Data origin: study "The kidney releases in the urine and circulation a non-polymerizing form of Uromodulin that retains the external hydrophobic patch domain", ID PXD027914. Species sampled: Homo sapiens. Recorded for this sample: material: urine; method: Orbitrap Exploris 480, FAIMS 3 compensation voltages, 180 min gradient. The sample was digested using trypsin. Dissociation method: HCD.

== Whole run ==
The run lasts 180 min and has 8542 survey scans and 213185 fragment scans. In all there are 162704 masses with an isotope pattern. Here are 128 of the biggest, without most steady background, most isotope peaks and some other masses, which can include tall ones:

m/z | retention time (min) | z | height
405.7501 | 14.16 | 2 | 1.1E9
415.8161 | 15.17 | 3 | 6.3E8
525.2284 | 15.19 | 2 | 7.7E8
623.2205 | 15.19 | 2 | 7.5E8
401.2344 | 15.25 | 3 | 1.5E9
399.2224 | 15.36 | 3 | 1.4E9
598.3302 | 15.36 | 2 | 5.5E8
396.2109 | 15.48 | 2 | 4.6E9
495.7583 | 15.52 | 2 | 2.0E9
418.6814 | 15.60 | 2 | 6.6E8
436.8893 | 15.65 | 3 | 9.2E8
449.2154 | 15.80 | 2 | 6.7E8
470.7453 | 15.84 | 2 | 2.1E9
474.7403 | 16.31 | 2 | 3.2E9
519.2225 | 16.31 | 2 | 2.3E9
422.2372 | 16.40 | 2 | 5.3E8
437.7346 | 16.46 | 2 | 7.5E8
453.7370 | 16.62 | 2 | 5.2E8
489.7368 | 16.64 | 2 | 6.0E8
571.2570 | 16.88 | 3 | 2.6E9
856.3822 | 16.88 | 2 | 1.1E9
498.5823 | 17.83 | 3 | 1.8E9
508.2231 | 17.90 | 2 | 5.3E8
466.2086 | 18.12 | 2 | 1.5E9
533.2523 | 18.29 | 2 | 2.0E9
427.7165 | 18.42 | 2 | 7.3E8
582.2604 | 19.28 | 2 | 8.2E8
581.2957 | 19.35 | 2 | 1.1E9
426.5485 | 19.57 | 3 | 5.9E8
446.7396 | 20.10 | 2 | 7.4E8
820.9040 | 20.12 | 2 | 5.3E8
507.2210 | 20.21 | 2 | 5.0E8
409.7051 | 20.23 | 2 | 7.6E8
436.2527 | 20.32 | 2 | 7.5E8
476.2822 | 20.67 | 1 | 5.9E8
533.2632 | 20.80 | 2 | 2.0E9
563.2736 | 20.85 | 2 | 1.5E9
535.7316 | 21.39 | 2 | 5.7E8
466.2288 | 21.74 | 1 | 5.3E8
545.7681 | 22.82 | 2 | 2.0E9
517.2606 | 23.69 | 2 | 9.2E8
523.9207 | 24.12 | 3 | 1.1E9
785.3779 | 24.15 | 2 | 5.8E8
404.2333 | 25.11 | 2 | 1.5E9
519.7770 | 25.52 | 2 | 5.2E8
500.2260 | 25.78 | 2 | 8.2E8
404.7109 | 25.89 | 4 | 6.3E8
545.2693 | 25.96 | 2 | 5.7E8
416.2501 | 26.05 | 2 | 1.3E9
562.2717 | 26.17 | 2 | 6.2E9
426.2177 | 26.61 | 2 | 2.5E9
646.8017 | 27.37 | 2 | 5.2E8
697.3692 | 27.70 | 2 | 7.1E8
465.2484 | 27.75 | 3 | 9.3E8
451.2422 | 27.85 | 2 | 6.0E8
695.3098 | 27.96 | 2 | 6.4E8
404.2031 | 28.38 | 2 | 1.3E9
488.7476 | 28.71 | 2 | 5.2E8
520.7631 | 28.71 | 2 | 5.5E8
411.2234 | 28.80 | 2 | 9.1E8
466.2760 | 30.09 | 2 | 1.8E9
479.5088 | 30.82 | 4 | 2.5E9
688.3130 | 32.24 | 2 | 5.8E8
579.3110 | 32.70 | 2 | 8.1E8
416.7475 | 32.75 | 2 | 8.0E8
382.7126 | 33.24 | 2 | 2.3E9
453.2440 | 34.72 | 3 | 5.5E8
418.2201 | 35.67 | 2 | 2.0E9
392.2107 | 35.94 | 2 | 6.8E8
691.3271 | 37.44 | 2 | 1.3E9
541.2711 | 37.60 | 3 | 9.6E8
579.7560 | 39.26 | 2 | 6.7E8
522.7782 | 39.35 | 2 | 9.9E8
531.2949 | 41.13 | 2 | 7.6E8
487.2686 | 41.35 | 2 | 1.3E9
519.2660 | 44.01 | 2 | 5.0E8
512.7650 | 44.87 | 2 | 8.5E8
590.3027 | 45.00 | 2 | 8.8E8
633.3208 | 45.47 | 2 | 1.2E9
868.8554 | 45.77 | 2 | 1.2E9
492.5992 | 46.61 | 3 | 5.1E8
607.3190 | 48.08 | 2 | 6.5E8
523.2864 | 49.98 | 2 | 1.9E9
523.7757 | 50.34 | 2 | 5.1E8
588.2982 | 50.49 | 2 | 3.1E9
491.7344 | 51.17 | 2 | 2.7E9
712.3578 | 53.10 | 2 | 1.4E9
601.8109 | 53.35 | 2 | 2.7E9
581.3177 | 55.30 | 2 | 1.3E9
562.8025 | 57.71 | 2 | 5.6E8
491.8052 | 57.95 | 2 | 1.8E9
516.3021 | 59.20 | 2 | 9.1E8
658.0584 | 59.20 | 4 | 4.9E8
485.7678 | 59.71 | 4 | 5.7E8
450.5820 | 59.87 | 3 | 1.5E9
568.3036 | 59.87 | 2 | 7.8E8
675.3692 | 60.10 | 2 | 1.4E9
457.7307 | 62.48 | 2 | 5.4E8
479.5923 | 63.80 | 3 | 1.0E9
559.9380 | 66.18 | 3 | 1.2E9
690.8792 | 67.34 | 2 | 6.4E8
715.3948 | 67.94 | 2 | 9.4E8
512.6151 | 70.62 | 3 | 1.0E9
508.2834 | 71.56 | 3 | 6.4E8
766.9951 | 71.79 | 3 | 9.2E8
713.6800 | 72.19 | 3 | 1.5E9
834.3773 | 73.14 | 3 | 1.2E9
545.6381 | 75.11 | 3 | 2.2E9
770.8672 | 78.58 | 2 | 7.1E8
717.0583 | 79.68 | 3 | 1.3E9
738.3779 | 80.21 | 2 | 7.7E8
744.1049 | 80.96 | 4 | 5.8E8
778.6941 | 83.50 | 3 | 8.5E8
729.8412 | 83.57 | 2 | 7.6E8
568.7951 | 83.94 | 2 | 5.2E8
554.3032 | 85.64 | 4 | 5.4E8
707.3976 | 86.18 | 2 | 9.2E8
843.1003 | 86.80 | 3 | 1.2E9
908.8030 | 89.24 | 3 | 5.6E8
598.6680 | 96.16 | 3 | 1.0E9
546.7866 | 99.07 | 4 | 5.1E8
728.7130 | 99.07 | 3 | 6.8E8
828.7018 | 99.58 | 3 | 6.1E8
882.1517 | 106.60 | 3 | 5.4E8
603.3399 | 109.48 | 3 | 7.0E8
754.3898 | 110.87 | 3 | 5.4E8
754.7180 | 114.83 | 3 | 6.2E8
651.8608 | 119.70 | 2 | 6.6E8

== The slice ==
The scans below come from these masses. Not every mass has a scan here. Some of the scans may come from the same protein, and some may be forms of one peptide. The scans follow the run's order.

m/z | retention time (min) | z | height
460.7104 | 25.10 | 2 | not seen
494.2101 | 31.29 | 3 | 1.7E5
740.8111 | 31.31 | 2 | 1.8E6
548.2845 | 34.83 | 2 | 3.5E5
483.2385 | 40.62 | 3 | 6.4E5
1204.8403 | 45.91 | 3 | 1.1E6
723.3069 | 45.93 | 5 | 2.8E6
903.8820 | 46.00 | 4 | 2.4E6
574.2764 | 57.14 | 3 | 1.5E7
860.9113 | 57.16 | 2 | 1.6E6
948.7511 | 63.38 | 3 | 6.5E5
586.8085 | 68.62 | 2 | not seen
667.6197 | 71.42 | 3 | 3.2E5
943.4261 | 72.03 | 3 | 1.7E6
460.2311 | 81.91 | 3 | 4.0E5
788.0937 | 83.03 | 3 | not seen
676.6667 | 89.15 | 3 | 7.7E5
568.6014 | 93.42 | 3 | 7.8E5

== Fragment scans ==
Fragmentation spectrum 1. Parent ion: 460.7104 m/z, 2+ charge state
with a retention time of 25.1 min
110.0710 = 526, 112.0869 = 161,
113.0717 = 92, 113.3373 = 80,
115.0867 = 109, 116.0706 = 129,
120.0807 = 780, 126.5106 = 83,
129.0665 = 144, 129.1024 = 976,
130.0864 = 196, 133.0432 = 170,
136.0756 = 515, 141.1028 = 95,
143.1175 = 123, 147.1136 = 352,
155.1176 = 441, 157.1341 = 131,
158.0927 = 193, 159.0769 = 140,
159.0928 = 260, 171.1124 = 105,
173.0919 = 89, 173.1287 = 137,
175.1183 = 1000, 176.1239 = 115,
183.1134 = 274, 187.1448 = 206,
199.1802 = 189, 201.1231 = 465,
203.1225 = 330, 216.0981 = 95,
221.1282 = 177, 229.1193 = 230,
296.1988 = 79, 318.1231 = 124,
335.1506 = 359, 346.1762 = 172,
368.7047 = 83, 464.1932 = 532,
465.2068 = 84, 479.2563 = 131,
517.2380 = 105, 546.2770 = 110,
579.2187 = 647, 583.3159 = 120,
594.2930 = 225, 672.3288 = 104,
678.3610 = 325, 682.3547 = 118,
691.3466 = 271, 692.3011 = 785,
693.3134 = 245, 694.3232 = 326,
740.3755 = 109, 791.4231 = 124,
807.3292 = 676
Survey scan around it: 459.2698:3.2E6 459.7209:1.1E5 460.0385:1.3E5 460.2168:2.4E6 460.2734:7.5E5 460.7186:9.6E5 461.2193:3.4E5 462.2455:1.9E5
Sequence: LDIDEC(+57.02)R
Conf.: confident
From: Fibulin-5 (FBLN5, Q9UBX5)
Peak assignments: y1 at 175.12; y5 at 692.30; y6 at 807.33; y4 at 579.22; y3 at 464.19; a2 at 201.12; y2 at 335.15; b2 at 229.12; y1-NH3 at 158.09; Imm-C(cam) at 133.04; Imm-R-NH3 at 112.09; y2-NH3 at 318.12; y1 M+1 at 176.12

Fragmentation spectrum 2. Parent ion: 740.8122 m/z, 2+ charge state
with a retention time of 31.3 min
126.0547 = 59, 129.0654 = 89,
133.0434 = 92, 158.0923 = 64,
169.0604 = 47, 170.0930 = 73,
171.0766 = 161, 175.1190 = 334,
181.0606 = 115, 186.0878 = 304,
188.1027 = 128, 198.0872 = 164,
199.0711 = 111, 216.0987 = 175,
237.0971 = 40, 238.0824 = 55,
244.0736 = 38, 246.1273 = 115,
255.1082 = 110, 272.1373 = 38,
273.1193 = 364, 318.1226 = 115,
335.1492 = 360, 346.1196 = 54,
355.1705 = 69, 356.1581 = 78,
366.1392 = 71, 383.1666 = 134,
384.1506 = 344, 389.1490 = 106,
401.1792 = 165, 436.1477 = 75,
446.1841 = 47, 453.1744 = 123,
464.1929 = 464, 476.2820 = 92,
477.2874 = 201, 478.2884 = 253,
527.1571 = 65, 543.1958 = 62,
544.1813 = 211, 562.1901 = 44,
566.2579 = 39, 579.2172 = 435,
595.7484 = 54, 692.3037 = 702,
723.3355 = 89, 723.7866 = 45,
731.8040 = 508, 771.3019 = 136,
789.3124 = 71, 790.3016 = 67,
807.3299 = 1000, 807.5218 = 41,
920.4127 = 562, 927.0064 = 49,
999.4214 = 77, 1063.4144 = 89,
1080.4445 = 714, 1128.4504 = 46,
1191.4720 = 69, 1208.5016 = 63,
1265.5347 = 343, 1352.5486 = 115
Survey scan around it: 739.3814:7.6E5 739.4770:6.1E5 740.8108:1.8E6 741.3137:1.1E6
Relative to scan 1, the neutral mass is about 560.20 Da heavier. Recurring here: that scan's y1, y2, y3, y4, y5 and y6. Moved by the same mass: scan 1's b2 to 789.31 (b7 here).
Sequence: QSGQC(+57.02)LDIDEC(+57.02)R
Conf.: confident
From: Fibulin-5 (FBLN5, Q9UBX5)
Peak assignments: y6 at 807.33; y8 at 1080.44; y5 at 692.30; y7 at 920.41; prec-H2O^2 at 731.80; y3 at 464.19; y4 at 579.22; b3 at 273.12; y2 at 335.15; b4-NH3 at 384.15; y10 at 1265.53; y1 at 175.12; int(GQ) at 186.09; b5-NH3 at 544.18; b2 at 216.10; b4 at 401.18; b2-H2O at 198.09; b7-H2O at 771.30; b4-H2O at 383.17; a2 at 188.10; y2-NH3 at 318.12; y11 at 1352.55; b2-NH3 at 199.07; b3-H2O at 255.11; int(C(+57.02)LD) at 389.15; Imm-C(cam) at 133.04; y8-NH3 at 1063.41; b9-H2O at 999.42; b7 at 789.31; y9-NH3 at 1191.47; y6-NH3 at 790.30; y1-NH3 at 158.09; y9 at 1208.50; b5-H2O at 543.20; y9-H2O^2 at 595.75; int(GQC(+57.02)) at 346.12; y3-H2O at 446.18; y4-NH3 at 562.19

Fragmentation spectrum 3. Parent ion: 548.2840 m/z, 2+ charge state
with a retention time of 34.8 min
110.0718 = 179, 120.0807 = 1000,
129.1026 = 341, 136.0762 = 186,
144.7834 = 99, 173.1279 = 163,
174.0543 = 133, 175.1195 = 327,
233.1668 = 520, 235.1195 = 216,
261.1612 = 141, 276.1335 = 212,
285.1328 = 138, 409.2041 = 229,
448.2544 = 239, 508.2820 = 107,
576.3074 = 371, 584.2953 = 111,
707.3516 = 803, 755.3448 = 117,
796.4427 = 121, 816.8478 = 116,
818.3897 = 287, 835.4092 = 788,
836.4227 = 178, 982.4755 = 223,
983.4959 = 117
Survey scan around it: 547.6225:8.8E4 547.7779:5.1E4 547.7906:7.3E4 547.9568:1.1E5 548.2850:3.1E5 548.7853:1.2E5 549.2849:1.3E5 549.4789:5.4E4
Sequence: IFQMQATTR
Conf.: confident
From: Fibulin-5 (FBLN5, Q9UBX5)
Peak assignments: Imm-F at 120.08; y6 at 707.35; y7 at 835.41; a2 at 233.17; y5 at 576.31; y1 at 175.12; y7-NH3 at 818.39; y4 at 448.25; y7-H2O^2 at 409.20; y8 at 982.48; int(FQ) at 276.13; b2 at 261.16

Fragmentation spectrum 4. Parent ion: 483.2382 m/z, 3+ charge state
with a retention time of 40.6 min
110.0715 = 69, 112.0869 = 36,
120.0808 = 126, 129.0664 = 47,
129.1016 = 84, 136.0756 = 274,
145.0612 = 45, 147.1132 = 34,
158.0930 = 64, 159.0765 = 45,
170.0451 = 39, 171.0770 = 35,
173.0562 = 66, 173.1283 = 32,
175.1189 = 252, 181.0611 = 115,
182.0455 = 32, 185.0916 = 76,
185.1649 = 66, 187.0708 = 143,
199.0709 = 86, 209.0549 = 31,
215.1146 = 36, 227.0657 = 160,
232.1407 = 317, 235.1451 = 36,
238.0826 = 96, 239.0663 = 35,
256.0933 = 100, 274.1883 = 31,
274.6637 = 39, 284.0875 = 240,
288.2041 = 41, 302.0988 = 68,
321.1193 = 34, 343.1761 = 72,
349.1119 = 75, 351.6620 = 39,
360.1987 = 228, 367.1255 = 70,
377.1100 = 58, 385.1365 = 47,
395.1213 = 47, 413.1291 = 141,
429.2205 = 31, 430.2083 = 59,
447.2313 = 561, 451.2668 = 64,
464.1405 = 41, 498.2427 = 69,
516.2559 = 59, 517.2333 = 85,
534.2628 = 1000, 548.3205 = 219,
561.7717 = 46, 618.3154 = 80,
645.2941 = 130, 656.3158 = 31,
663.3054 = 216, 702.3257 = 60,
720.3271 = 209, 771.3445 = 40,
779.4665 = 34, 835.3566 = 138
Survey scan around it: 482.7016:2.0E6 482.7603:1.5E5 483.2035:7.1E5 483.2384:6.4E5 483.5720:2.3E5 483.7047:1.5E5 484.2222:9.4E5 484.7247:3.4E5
Sequence: DPIRC(+57.02)EEPYLR
Conf.: confident
From: Fibulin-5 (FBLN5, Q9UBX5)
Peak assignments: Imm-Y at 136.08; y1 at 175.12; y4 at 548.32; y9^2 at 618.32; a2 at 185.09; y3 at 451.27; y1-NH3 at 158.09; y8^2 at 561.77; y2 at 288.20; b6 at 771.34; y4^2 at 274.66; Imm-R-NH3 at 112.09

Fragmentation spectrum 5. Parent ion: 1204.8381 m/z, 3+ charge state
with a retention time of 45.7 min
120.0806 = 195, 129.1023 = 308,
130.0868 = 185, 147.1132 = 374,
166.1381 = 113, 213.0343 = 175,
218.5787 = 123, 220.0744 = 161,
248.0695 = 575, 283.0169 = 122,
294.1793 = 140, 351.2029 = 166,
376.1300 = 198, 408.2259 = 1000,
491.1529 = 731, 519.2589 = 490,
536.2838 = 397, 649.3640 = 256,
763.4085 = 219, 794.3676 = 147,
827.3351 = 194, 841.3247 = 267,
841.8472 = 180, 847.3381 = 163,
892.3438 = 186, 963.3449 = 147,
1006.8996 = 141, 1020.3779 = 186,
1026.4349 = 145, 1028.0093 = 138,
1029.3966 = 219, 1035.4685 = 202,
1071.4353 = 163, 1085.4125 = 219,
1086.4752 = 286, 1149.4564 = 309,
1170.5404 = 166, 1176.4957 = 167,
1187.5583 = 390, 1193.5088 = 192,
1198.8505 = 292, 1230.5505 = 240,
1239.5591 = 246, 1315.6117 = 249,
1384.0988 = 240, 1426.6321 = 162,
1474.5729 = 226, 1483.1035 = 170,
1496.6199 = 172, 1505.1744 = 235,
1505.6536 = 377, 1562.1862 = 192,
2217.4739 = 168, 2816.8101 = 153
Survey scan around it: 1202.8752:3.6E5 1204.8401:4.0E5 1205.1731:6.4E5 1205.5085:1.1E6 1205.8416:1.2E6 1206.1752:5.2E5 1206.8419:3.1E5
Sequence: SC(+57.02)QDINEC(+57.02)EHRN(+0.98)HTC(+57.02)NLQQTC(+57.02)YNLQGGFK
Conf.: likely
Close rivals: SC(+57.02)QDIN(+0.98)EC(+57.02)EHRNHTC(+57.02)NLQQTC(+57.02)YNLQGGFK (unlikely); SC(+57.02)QDINEC(+57.02)EHR(+0.98)NHTC(+57.02)NLQQTC(+57.02)YNLQGGFK (unlikely)
The fragments leave the site open.
From: Fibulin-5 (FBLN5, Q9UBX5)
Peak assignments (first sequence): y4 at 408.23; b4 at 491.15; b2 at 248.07; y5-NH3 at 519.26; y5 at 536.28; y10 at 1187.56; y1 at 147.11; b18^2 at 1149.46; y1-H2O at 129.10; prec-H2O^3 at 1198.85; b13^2 at 841.32; y6 at 649.36; y11 at 1315.61; y20-NH3^2 at 1230.55; b17^2 at 1085.41; y7 at 763.41; b3 at 376.13; Imm-F at 120.08; b16-NH3^2 at 1020.38; y1-NH3 at 130.09; y24-NH3^2 at 1496.62; y3 at 351.20; y19^2 at 1170.54; b7 at 847.34; y12-NH3 at 1426.63; a2 at 220.07; b15-NH3^2 at 963.34; y2 at 294.18

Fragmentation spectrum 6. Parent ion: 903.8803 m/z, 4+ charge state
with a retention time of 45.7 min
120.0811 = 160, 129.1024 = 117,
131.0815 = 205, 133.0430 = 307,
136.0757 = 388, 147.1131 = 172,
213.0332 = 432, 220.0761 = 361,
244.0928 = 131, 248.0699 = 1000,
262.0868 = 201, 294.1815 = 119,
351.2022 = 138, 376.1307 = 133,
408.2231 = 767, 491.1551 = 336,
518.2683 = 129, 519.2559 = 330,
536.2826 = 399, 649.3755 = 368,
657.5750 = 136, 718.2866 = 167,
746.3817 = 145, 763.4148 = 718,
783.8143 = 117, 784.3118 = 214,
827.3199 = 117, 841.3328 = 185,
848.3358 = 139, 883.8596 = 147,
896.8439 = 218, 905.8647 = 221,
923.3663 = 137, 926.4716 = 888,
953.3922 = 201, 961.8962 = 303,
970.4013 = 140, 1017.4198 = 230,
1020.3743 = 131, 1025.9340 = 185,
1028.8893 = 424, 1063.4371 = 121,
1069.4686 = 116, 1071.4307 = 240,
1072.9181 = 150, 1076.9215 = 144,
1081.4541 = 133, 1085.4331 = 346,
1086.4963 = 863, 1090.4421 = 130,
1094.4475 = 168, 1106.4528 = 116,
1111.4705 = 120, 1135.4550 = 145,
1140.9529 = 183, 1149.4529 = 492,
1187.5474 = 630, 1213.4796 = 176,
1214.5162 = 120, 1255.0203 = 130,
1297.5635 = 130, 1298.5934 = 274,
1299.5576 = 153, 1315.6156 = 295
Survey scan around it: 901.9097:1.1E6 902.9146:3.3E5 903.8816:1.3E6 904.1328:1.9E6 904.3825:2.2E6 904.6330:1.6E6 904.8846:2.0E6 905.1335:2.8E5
Sequence: SC(+57.02)QDINEC(+57.02)EHRN(+0.98)HTC(+57.02)NLQQTC(+57.02)YNLQGGFK
Conf.: possible
Close rivals: SC(+57.02)QDIN(+0.98)EC(+57.02)EHRNHTC(+57.02)NLQQTC(+57.02)YNLQGGFK (unlikely); SC(+57.02)QDINEC(+57.02)EHRNHTC(+57.02)N(+0.98)LQQTC(+57.02)YNLQGGFK (unlikely)
The fragments leave the site open.
From: Fibulin-5 (FBLN5, Q9UBX5)
Peak assignments (first sequence): b2 at 248.07; y8 at 926.47; y9 at 1086.50; y4 at 408.22; y7 at 763.41; y10 at 1187.55; b18^2 at 1149.45; b16^2 at 1028.89; y5 at 536.28; Imm-Y at 136.08; y6 at 649.38; a2 at 220.08; b17^2 at 1085.43; b4 at 491.16; y5-NH3 at 519.26; Imm-C(cam) at 133.04; y11 at 1315.62; y11-NH3 at 1298.59; int(TC(+57.02)) at 262.09; b13^2 at 841.33; b18-NH3^2 at 1140.95; b19^2 at 1213.48; y1 at 147.11; b6 at 718.29; Imm-F at 120.08; y7-NH3 at 746.38; b17-NH3^2 at 1076.92; y3 at 351.20; b3 at 376.13; int(QD) at 244.09; b16-NH3^2 at 1020.37; b20-H2O^2 at 1255.02; y2 at 294.18; y1-H2O at 129.10; y9-NH3 at 1069.47

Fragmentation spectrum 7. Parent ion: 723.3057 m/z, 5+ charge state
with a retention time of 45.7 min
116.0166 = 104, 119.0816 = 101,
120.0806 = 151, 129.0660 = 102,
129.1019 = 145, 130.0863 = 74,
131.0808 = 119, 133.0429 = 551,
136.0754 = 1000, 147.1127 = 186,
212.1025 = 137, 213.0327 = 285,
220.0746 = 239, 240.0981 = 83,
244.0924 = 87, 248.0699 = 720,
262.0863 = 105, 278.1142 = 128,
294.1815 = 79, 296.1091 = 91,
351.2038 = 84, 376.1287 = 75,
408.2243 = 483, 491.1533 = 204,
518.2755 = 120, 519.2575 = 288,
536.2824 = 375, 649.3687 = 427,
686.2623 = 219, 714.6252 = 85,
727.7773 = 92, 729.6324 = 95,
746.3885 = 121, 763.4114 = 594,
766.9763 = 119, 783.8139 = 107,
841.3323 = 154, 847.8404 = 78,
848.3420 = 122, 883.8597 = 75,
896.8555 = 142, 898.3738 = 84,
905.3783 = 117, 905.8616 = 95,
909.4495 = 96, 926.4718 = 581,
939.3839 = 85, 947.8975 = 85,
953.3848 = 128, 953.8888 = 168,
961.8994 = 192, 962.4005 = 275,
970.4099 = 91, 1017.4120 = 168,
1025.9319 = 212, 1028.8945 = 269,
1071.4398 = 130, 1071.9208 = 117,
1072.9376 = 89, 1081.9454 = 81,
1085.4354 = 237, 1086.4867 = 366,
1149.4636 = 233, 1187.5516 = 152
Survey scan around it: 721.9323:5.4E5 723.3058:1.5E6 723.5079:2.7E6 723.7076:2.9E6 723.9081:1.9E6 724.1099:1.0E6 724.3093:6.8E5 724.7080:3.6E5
Sequence: SC(+57.02)QDIN(+0.98)EC(+57.02)EHRNHTC(+57.02)NLQQTC(+57.02)YNLQGGFK
Conf.: possible
Close rivals: SC(+57.02)QDINEC(+57.02)EHRN(+0.98)HTC(+57.02)NLQQTC(+57.02)YNLQGGFK (possible)
The fragments leave the site open.
From: Fibulin-5 (FBLN5, Q9UBX5)
Peak assignments (first sequence): Imm-Y at 136.08; b2 at 248.07; y7 at 763.41; y8 at 926.47; Imm-C(cam) at 133.04; y4 at 408.22; y6 at 649.37; y5 at 536.28; y5-NH3 at 519.26; b16^2 at 1028.89; a2 at 220.07; b17^2 at 1085.44; b18^2 at 1149.46; b16^3 at 686.26; b4 at 491.15; y1 at 147.11; b13^2 at 841.33; y10 at 1187.55; Imm-F at 120.08; y1-H2O at 129.10; int(YN) at 278.11; y7-NH3 at 746.39; int(TC(+57.02)) at 262.09; y8-NH3 at 909.45; int(QD) at 244.09; y3 at 351.20; y2 at 294.18; b3 at 376.13; y1-NH3 at 130.09

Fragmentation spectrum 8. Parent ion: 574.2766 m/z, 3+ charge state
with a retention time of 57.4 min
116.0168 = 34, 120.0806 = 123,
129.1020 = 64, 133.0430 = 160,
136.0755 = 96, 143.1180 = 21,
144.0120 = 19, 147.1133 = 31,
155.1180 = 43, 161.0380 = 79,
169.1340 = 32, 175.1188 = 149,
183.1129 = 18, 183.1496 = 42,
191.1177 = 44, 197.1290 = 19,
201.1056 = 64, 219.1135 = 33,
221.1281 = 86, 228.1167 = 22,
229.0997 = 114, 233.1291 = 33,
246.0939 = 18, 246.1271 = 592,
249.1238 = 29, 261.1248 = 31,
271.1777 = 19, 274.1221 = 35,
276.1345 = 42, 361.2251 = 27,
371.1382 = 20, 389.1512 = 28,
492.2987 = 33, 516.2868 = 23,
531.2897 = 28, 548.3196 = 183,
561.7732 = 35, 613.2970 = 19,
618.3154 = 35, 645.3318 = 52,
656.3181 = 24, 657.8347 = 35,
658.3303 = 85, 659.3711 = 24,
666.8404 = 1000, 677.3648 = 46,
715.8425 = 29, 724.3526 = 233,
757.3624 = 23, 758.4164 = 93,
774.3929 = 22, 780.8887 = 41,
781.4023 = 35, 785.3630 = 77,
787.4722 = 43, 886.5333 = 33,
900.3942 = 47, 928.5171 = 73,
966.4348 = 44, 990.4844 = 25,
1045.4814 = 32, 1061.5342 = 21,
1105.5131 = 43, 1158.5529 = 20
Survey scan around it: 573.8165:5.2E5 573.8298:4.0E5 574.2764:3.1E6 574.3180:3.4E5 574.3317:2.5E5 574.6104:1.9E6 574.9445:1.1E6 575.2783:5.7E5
Compared with scan 4, the neutral mass is about 273.12 Da heavier. The peaks in common include scan 4's y1, y4, y8^2 and y9^2.
Sequence: C(+57.02)IDPIRC(+57.02)EEPYLR
Conf.: confident
From: Fibulin-5 (FBLN5, Q9UBX5)
Peak assignments: y10^2 at 666.84; a2 at 246.13; y11^2 at 724.35; y4 at 548.32; a1 at 133.04; y1 at 175.12; Imm-Y at 136.08; y10-NH3^2 at 658.33; int(PIRC(+57.02)EE) at 785.36; y5 at 677.36; y7 at 966.43; y8-NH3 at 1105.51; y12^2 at 780.89; y10-H2O^2 at 657.83; y8^2 at 561.77; b2 at 274.12; y9^2 at 618.32; int(PY-CO) at 233.13; int(PY) at 261.12; y11-NH3^2 at 715.84; b3 at 389.15; y4-NH3 at 531.29; int(PIRC(+57.02)E) at 656.32; b3-H2O at 371.14; y2-NH3 at 271.18

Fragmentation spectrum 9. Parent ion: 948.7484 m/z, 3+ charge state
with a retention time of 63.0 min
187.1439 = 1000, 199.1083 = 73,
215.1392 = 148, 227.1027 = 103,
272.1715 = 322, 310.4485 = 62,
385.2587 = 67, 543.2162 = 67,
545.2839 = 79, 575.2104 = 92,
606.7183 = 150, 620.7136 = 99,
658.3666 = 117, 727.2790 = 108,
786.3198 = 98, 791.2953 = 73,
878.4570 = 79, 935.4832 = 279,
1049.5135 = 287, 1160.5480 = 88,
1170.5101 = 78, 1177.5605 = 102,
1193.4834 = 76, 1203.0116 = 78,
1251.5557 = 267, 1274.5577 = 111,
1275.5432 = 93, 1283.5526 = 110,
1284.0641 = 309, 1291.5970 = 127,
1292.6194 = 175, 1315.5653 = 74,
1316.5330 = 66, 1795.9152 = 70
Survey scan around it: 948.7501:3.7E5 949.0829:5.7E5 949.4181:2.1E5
Sequence: TIPEAC(+57.02)RGDM(+15.99)M(+15.99)C(+57.02)VNQNGGYLC(+57.02)IPR
Conf.: probable
From: Fibulin-5 (FBLN5, Q9UBX5)
Peak assignments: a2 at 187.14; y2 at 272.17; y22-CH4SO^2 M+1 at 1284.06; y9 at 1049.51; y8 at 935.48; b2 at 215.14; y11 at 1291.60; y5 at 658.37; y22-CH4SO^2 at 1283.55; int(PE) at 227.10; y10 at 1177.56; y10-NH3 at 1160.55; y4 at 545.28; y7 at 878.46; y20-H2O^2 at 1193.48; y22^2 at 1315.57; int(PE-CO) at 199.11; y3 at 385.26

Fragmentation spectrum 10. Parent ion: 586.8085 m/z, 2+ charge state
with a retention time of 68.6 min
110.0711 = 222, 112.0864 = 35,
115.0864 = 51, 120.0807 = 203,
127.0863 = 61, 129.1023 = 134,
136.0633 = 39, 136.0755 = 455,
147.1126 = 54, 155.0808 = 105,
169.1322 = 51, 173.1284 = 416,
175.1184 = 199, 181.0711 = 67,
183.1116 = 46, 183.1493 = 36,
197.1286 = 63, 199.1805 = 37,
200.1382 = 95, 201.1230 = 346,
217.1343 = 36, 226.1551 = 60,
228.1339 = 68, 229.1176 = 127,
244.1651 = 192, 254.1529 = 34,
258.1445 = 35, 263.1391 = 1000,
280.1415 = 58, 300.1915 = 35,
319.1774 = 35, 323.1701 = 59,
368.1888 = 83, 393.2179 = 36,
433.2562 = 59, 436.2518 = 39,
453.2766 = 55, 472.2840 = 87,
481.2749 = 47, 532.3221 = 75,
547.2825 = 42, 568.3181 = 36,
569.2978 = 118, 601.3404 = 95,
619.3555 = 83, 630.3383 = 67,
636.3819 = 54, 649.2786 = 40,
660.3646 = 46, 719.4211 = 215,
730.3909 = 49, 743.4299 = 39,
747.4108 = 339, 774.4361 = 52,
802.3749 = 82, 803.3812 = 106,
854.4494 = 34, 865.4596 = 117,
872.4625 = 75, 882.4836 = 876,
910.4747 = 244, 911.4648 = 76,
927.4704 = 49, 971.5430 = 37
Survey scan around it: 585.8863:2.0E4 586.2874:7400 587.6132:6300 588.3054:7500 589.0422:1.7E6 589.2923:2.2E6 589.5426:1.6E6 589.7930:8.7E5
Sequence: RIYVSQYPF
Conf.: probable
From: Fibulin-5 (FBLN5, Q9UBX5)
Peak assignments: y2 at 263.14; a7 at 882.48; Imm-Y at 136.08; b6 at 747.41; b7 at 910.47; a6 at 719.42; Imm-F at 120.08; b5-H2O at 601.34; b5 at 619.36; b4 at 532.32; b3 at 433.26; b6-NH3 at 730.39; Imm-R-NH3 at 112.09

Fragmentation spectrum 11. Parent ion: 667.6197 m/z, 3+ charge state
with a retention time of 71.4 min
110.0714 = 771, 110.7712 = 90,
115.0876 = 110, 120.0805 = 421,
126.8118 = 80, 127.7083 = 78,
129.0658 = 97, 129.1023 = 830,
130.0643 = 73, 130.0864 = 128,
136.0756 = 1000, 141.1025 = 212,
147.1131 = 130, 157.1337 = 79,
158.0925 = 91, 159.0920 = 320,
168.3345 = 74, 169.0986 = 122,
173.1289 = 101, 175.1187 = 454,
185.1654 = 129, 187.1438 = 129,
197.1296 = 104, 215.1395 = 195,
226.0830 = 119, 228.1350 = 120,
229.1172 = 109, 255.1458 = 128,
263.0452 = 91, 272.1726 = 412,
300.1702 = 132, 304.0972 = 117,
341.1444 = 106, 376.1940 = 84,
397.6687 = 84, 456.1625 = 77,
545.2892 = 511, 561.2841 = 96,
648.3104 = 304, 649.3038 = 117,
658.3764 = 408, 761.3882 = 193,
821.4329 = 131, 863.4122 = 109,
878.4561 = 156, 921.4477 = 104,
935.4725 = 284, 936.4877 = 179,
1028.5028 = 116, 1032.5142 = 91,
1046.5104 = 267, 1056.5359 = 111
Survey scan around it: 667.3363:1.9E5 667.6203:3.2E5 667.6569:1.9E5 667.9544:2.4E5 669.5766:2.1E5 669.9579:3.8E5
Against scan 9, the neutral mass is about 843.39 Da lighter. Recurring here: that scan's y2, y4, y5, y7 and y8.
Sequence: GDMM(+15.99)C(+57.02)VNQNGGYLC(+57.02)IPR
Conf.: probable
Close rivals: GDM(+15.99)MC(+57.02)VNQNGGYLC(+57.02)IPR (unlikely)
The fragments leave the site open.
From: Fibulin-5 (FBLN5, Q9UBX5)
Peak assignments (first sequence): Imm-Y at 136.08; y4 at 545.29; y1 at 175.12; y2 at 272.17; y5 at 658.38; y8 at 935.47; y7 at 878.46; y6 at 821.43; y2-NH3 at 255.15; b3 at 304.10; y1-NH3 at 158.09

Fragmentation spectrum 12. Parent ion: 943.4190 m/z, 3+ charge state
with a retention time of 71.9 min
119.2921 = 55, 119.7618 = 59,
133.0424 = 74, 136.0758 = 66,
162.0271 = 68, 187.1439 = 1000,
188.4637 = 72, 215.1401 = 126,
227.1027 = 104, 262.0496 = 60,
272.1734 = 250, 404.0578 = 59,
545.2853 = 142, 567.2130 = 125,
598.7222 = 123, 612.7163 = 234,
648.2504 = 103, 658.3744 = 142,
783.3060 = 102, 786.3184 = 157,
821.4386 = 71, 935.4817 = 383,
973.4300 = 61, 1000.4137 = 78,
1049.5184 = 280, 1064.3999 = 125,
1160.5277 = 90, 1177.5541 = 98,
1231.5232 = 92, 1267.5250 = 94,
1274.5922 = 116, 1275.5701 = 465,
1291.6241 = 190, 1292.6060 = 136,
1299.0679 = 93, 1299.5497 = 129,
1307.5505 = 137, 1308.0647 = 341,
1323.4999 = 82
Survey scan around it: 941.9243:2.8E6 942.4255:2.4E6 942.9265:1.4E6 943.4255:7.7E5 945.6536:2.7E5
Sequence: TIPEAC(+57.02)RGDM(+15.99)MC(+57.02)VNQNGGYLC(+57.02)IPR
Conf.: possible
Close rivals: TIPEAC(+57.02)RGDMM(+15.99)C(+57.02)VNQNGGYLC(+57.02)IPR (possible)
The fragments leave the site open.
From: Fibulin-5 (FBLN5, Q9UBX5)
Peak assignments (first sequence): a2 at 187.14; y8 at 935.48; y9 at 1049.52; y2 at 272.17; y11 at 1291.62; y4 at 545.29; y5 at 658.37; b2 at 215.14; y11-NH3 at 1274.59; int(PE) at 227.10; Imm-C(cam) at 133.04; y6 at 821.44; Imm-Y at 136.08

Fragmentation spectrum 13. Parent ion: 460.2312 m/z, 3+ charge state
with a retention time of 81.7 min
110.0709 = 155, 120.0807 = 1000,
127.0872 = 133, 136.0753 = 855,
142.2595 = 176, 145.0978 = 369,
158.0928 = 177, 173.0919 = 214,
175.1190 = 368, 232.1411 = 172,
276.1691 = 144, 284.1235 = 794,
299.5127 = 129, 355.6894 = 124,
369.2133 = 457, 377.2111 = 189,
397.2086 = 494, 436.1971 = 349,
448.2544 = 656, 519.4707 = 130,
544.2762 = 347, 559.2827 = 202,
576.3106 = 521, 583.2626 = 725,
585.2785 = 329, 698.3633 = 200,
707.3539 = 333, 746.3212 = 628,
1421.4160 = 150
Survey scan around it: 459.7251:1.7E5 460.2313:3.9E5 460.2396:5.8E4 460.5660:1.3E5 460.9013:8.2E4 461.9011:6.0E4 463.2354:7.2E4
Against scan 3, the neutral mass is about 283.12 Da heavier. Shared peaks include that scan's y1, y4, y5 and y6. Shifted by that mass: scan 3's b2 to 544.28 (b5 here).
Sequence: PADIFQMQATTR
Conf.: confident
From: Fibulin-5 (FBLN5, Q9UBX5)
Peak assignments: Imm-F at 120.08; b3 at 284.12; y4 at 448.25; y5 at 576.31; b4 at 397.21; a4 at 369.21; int(AT-CO) at 145.10; y1 at 175.12; b5 at 544.28; y6 at 707.35; int(AT) at 173.09; y5-NH3 at 559.28; y3 at 377.21; y1-NH3 at 158.09; y2 at 276.17

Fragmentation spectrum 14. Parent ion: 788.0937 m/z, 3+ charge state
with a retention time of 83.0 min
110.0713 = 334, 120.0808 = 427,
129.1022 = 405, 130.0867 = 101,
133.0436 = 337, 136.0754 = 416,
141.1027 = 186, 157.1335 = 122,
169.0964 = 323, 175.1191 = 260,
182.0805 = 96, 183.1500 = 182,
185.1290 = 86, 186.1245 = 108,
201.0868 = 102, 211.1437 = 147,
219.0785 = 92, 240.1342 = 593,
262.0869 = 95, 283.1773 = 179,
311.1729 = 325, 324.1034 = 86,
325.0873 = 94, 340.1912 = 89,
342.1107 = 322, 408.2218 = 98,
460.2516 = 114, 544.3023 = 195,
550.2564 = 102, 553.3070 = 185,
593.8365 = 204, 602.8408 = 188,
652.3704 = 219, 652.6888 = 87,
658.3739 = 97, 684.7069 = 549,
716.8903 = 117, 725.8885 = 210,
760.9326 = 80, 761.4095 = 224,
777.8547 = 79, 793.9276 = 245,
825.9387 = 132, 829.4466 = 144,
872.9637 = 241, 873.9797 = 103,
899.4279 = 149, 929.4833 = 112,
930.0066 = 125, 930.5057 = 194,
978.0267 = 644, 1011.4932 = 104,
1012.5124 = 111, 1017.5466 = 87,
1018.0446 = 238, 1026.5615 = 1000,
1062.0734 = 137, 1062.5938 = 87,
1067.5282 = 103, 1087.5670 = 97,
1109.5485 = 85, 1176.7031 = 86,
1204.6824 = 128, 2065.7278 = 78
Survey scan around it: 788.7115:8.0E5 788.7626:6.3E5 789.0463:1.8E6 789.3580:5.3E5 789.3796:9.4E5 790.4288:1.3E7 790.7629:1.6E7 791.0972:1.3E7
Sequence: PAAAPPLSAPNYPTISRPLIC(+57.02)R
Conf.: probable
From: Fibulin-5 (FBLN5, Q9UBX5)
Peak assignments: y18^2 at 1026.56; y17^2 at 978.03; b3 at 240.13; Imm-Y at 136.08; Imm-C(cam) at 133.04; b4 at 311.17; b2 at 169.10; y1 at 175.12; y13^2 at 793.93; y15^2 at 872.96; y18-NH3^2 at 1018.04; a2 at 141.10; a4 at 283.18; y14^2 at 829.45; y19^2 at 1062.07; b5 at 408.22; y5 at 658.37; y18-H2O^2 at 1017.55

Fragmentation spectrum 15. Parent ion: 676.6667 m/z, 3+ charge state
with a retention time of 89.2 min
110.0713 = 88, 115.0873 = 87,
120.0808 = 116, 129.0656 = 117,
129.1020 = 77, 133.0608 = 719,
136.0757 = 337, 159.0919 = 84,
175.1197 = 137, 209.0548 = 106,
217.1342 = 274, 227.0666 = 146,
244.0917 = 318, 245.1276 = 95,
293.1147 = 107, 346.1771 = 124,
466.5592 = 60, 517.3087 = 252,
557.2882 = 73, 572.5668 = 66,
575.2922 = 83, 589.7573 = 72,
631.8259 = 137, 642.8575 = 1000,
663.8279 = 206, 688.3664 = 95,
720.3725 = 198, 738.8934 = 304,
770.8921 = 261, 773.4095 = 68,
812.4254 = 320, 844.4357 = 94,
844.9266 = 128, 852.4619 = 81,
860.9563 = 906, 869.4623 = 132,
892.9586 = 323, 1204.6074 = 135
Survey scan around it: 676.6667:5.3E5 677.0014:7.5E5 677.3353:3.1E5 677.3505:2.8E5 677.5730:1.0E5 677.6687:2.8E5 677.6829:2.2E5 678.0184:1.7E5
Sequence: DQPFTILYRDM(+15.99)DVVSGR
Conf.: probable
From: Fibulin-5 (FBLN5, Q9UBX5)
Peak assignments: y15-CH4SO^2 at 860.96; Imm-Y at 136.08; y15^2 at 892.96; y14-CH4SO^2 at 812.43; b2 at 244.09; y13-CH4SO^2 at 738.89; y13^2 at 770.89; y5 at 517.31; y11^2 at 663.83; y12^2 at 720.37; b2-NH3 at 227.07; y1 at 175.12; y11-CH4SO^2 at 631.83; int(PFT) at 346.18; Imm-F at 120.08; y14^2 at 844.44

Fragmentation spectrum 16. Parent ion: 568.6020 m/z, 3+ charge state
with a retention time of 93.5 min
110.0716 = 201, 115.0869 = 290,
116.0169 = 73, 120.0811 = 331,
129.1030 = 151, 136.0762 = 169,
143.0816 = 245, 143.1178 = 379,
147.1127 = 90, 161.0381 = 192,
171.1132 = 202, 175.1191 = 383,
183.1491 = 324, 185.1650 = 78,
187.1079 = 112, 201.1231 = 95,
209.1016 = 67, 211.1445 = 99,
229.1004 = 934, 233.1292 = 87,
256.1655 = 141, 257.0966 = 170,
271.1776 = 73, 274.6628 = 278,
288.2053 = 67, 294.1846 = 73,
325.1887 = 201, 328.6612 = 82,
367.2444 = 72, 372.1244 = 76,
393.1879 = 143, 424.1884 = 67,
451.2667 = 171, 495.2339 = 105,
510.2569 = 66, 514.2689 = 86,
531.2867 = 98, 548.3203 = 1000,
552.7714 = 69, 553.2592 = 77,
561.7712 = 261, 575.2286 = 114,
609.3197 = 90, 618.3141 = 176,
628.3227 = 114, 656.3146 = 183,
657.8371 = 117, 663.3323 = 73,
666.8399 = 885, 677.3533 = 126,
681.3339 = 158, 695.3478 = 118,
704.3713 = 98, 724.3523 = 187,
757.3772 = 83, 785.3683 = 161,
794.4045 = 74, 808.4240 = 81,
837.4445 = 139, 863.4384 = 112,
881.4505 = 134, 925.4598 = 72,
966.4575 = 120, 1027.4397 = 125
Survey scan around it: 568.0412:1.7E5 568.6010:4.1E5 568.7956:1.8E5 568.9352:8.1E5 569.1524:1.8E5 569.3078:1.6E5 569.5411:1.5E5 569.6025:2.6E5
Relative to scan 8, the neutral mass is about 17.02 Da lighter. Recurring here: scan 8's y1, y4, y5, y8^2, y9^2, y10^2 and y11^2. Moved by the same mass: scan 8's b2 to 257.10, b3 to 372.12.
Sequence: C(+39.99)IDPIRC(+57.02)EEPYLR
Conf.: likely
From: Fibulin-5 (FBLN5, Q9UBX5), if the peptide is right
Peak assignments: y4 at 548.32; a2 at 229.10; y10^2 at 666.84; y1 at 175.12; int(PI-CO) at 183.15; y4^2 at 274.66; y8^2 at 561.77; y11^2 at 724.35; int(PIRC(+57.02)E) at 656.31; y9^2 at 618.31; y3 at 451.27; b2 at 257.10; Imm-Y at 136.08; y5 at 677.35; b8 at 1027.44; y10-H2O^2 at 657.84; int(RC(+57.02)EE) at 575.23; int(PI) at 211.14; y4-NH3 at 531.29; y8-NH3^2 at 553.26; b3 at 372.12; a1 at 116.02; y2-NH3 at 271.18; int(PIR) at 367.24; y8-H2O^2 at 552.77; y2 at 288.21

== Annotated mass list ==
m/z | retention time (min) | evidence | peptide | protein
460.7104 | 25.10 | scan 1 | LDIDEC(+57.02)R | FBLN5
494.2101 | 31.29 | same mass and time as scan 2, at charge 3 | QSGQC(+57.02)LDIDEC(+57.02)R | FBLN5
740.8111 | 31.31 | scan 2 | QSGQC(+57.02)LDIDEC(+57.02)R | FBLN5
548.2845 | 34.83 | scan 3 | IFQMQATTR | FBLN5
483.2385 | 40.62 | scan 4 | DPIRC(+57.02)EEPYLR | FBLN5
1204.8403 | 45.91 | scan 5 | SC(+57.02)QDINEC(+57.02)EHRN(+0.98)HTC(+57.02)NLQQTC(+57.02)YNLQGGFK (site uncertain) | FBLN5
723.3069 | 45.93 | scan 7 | SC(+57.02)QDIN(+0.98)EC(+57.02)EHRNHTC(+57.02)NLQQTC(+57.02)YNLQGGFK (site uncertain) | FBLN5
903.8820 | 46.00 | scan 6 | SC(+57.02)QDINEC(+57.02)EHRN(+0.98)HTC(+57.02)NLQQTC(+57.02)YNLQGGFK (site uncertain) | FBLN5
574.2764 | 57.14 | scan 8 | C(+57.02)IDPIRC(+57.02)EEPYLR | FBLN5
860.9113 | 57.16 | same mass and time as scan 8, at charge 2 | C(+57.02)IDPIRC(+57.02)EEPYLR | FBLN5
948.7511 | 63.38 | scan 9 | TIPEAC(+57.02)RGDM(+15.99)M(+15.99)C(+57.02)VNQNGGYLC(+57.02)IPR | FBLN5
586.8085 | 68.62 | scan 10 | RIYVSQYPF | FBLN5
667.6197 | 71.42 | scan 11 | GDMM(+15.99)C(+57.02)VNQNGGYLC(+57.02)IPR (site uncertain) | FBLN5
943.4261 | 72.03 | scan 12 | TIPEAC(+57.02)RGDM(+15.99)MC(+57.02)VNQNGGYLC(+57.02)IPR (site uncertain) | FBLN5
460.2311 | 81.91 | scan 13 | PADIFQMQATTR | FBLN5
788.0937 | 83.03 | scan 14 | PAAAPPLSAPNYPTISRPLIC(+57.02)R | FBLN5
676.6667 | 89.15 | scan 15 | DQPFTILYRDM(+15.99)DVVSGR | FBLN5
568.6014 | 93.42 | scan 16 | C(+39.99)IDPIRC(+57.02)EEPYLR (uncertain) | FBLN5, if the peptide is right

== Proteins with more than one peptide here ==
- Scans 1, 2, 3, 4, 5, 6, 7, 8, 9, 10, 11, 12, 13, 14 and 15: 12 peptides of Fibulin-5 (FBLN5, Q9UBX5). These scans cover residues 36-71, 93-114, 285-326, 343-359, 362-373 and 440-448 of its 448 residues. Scan 16 may belong here too.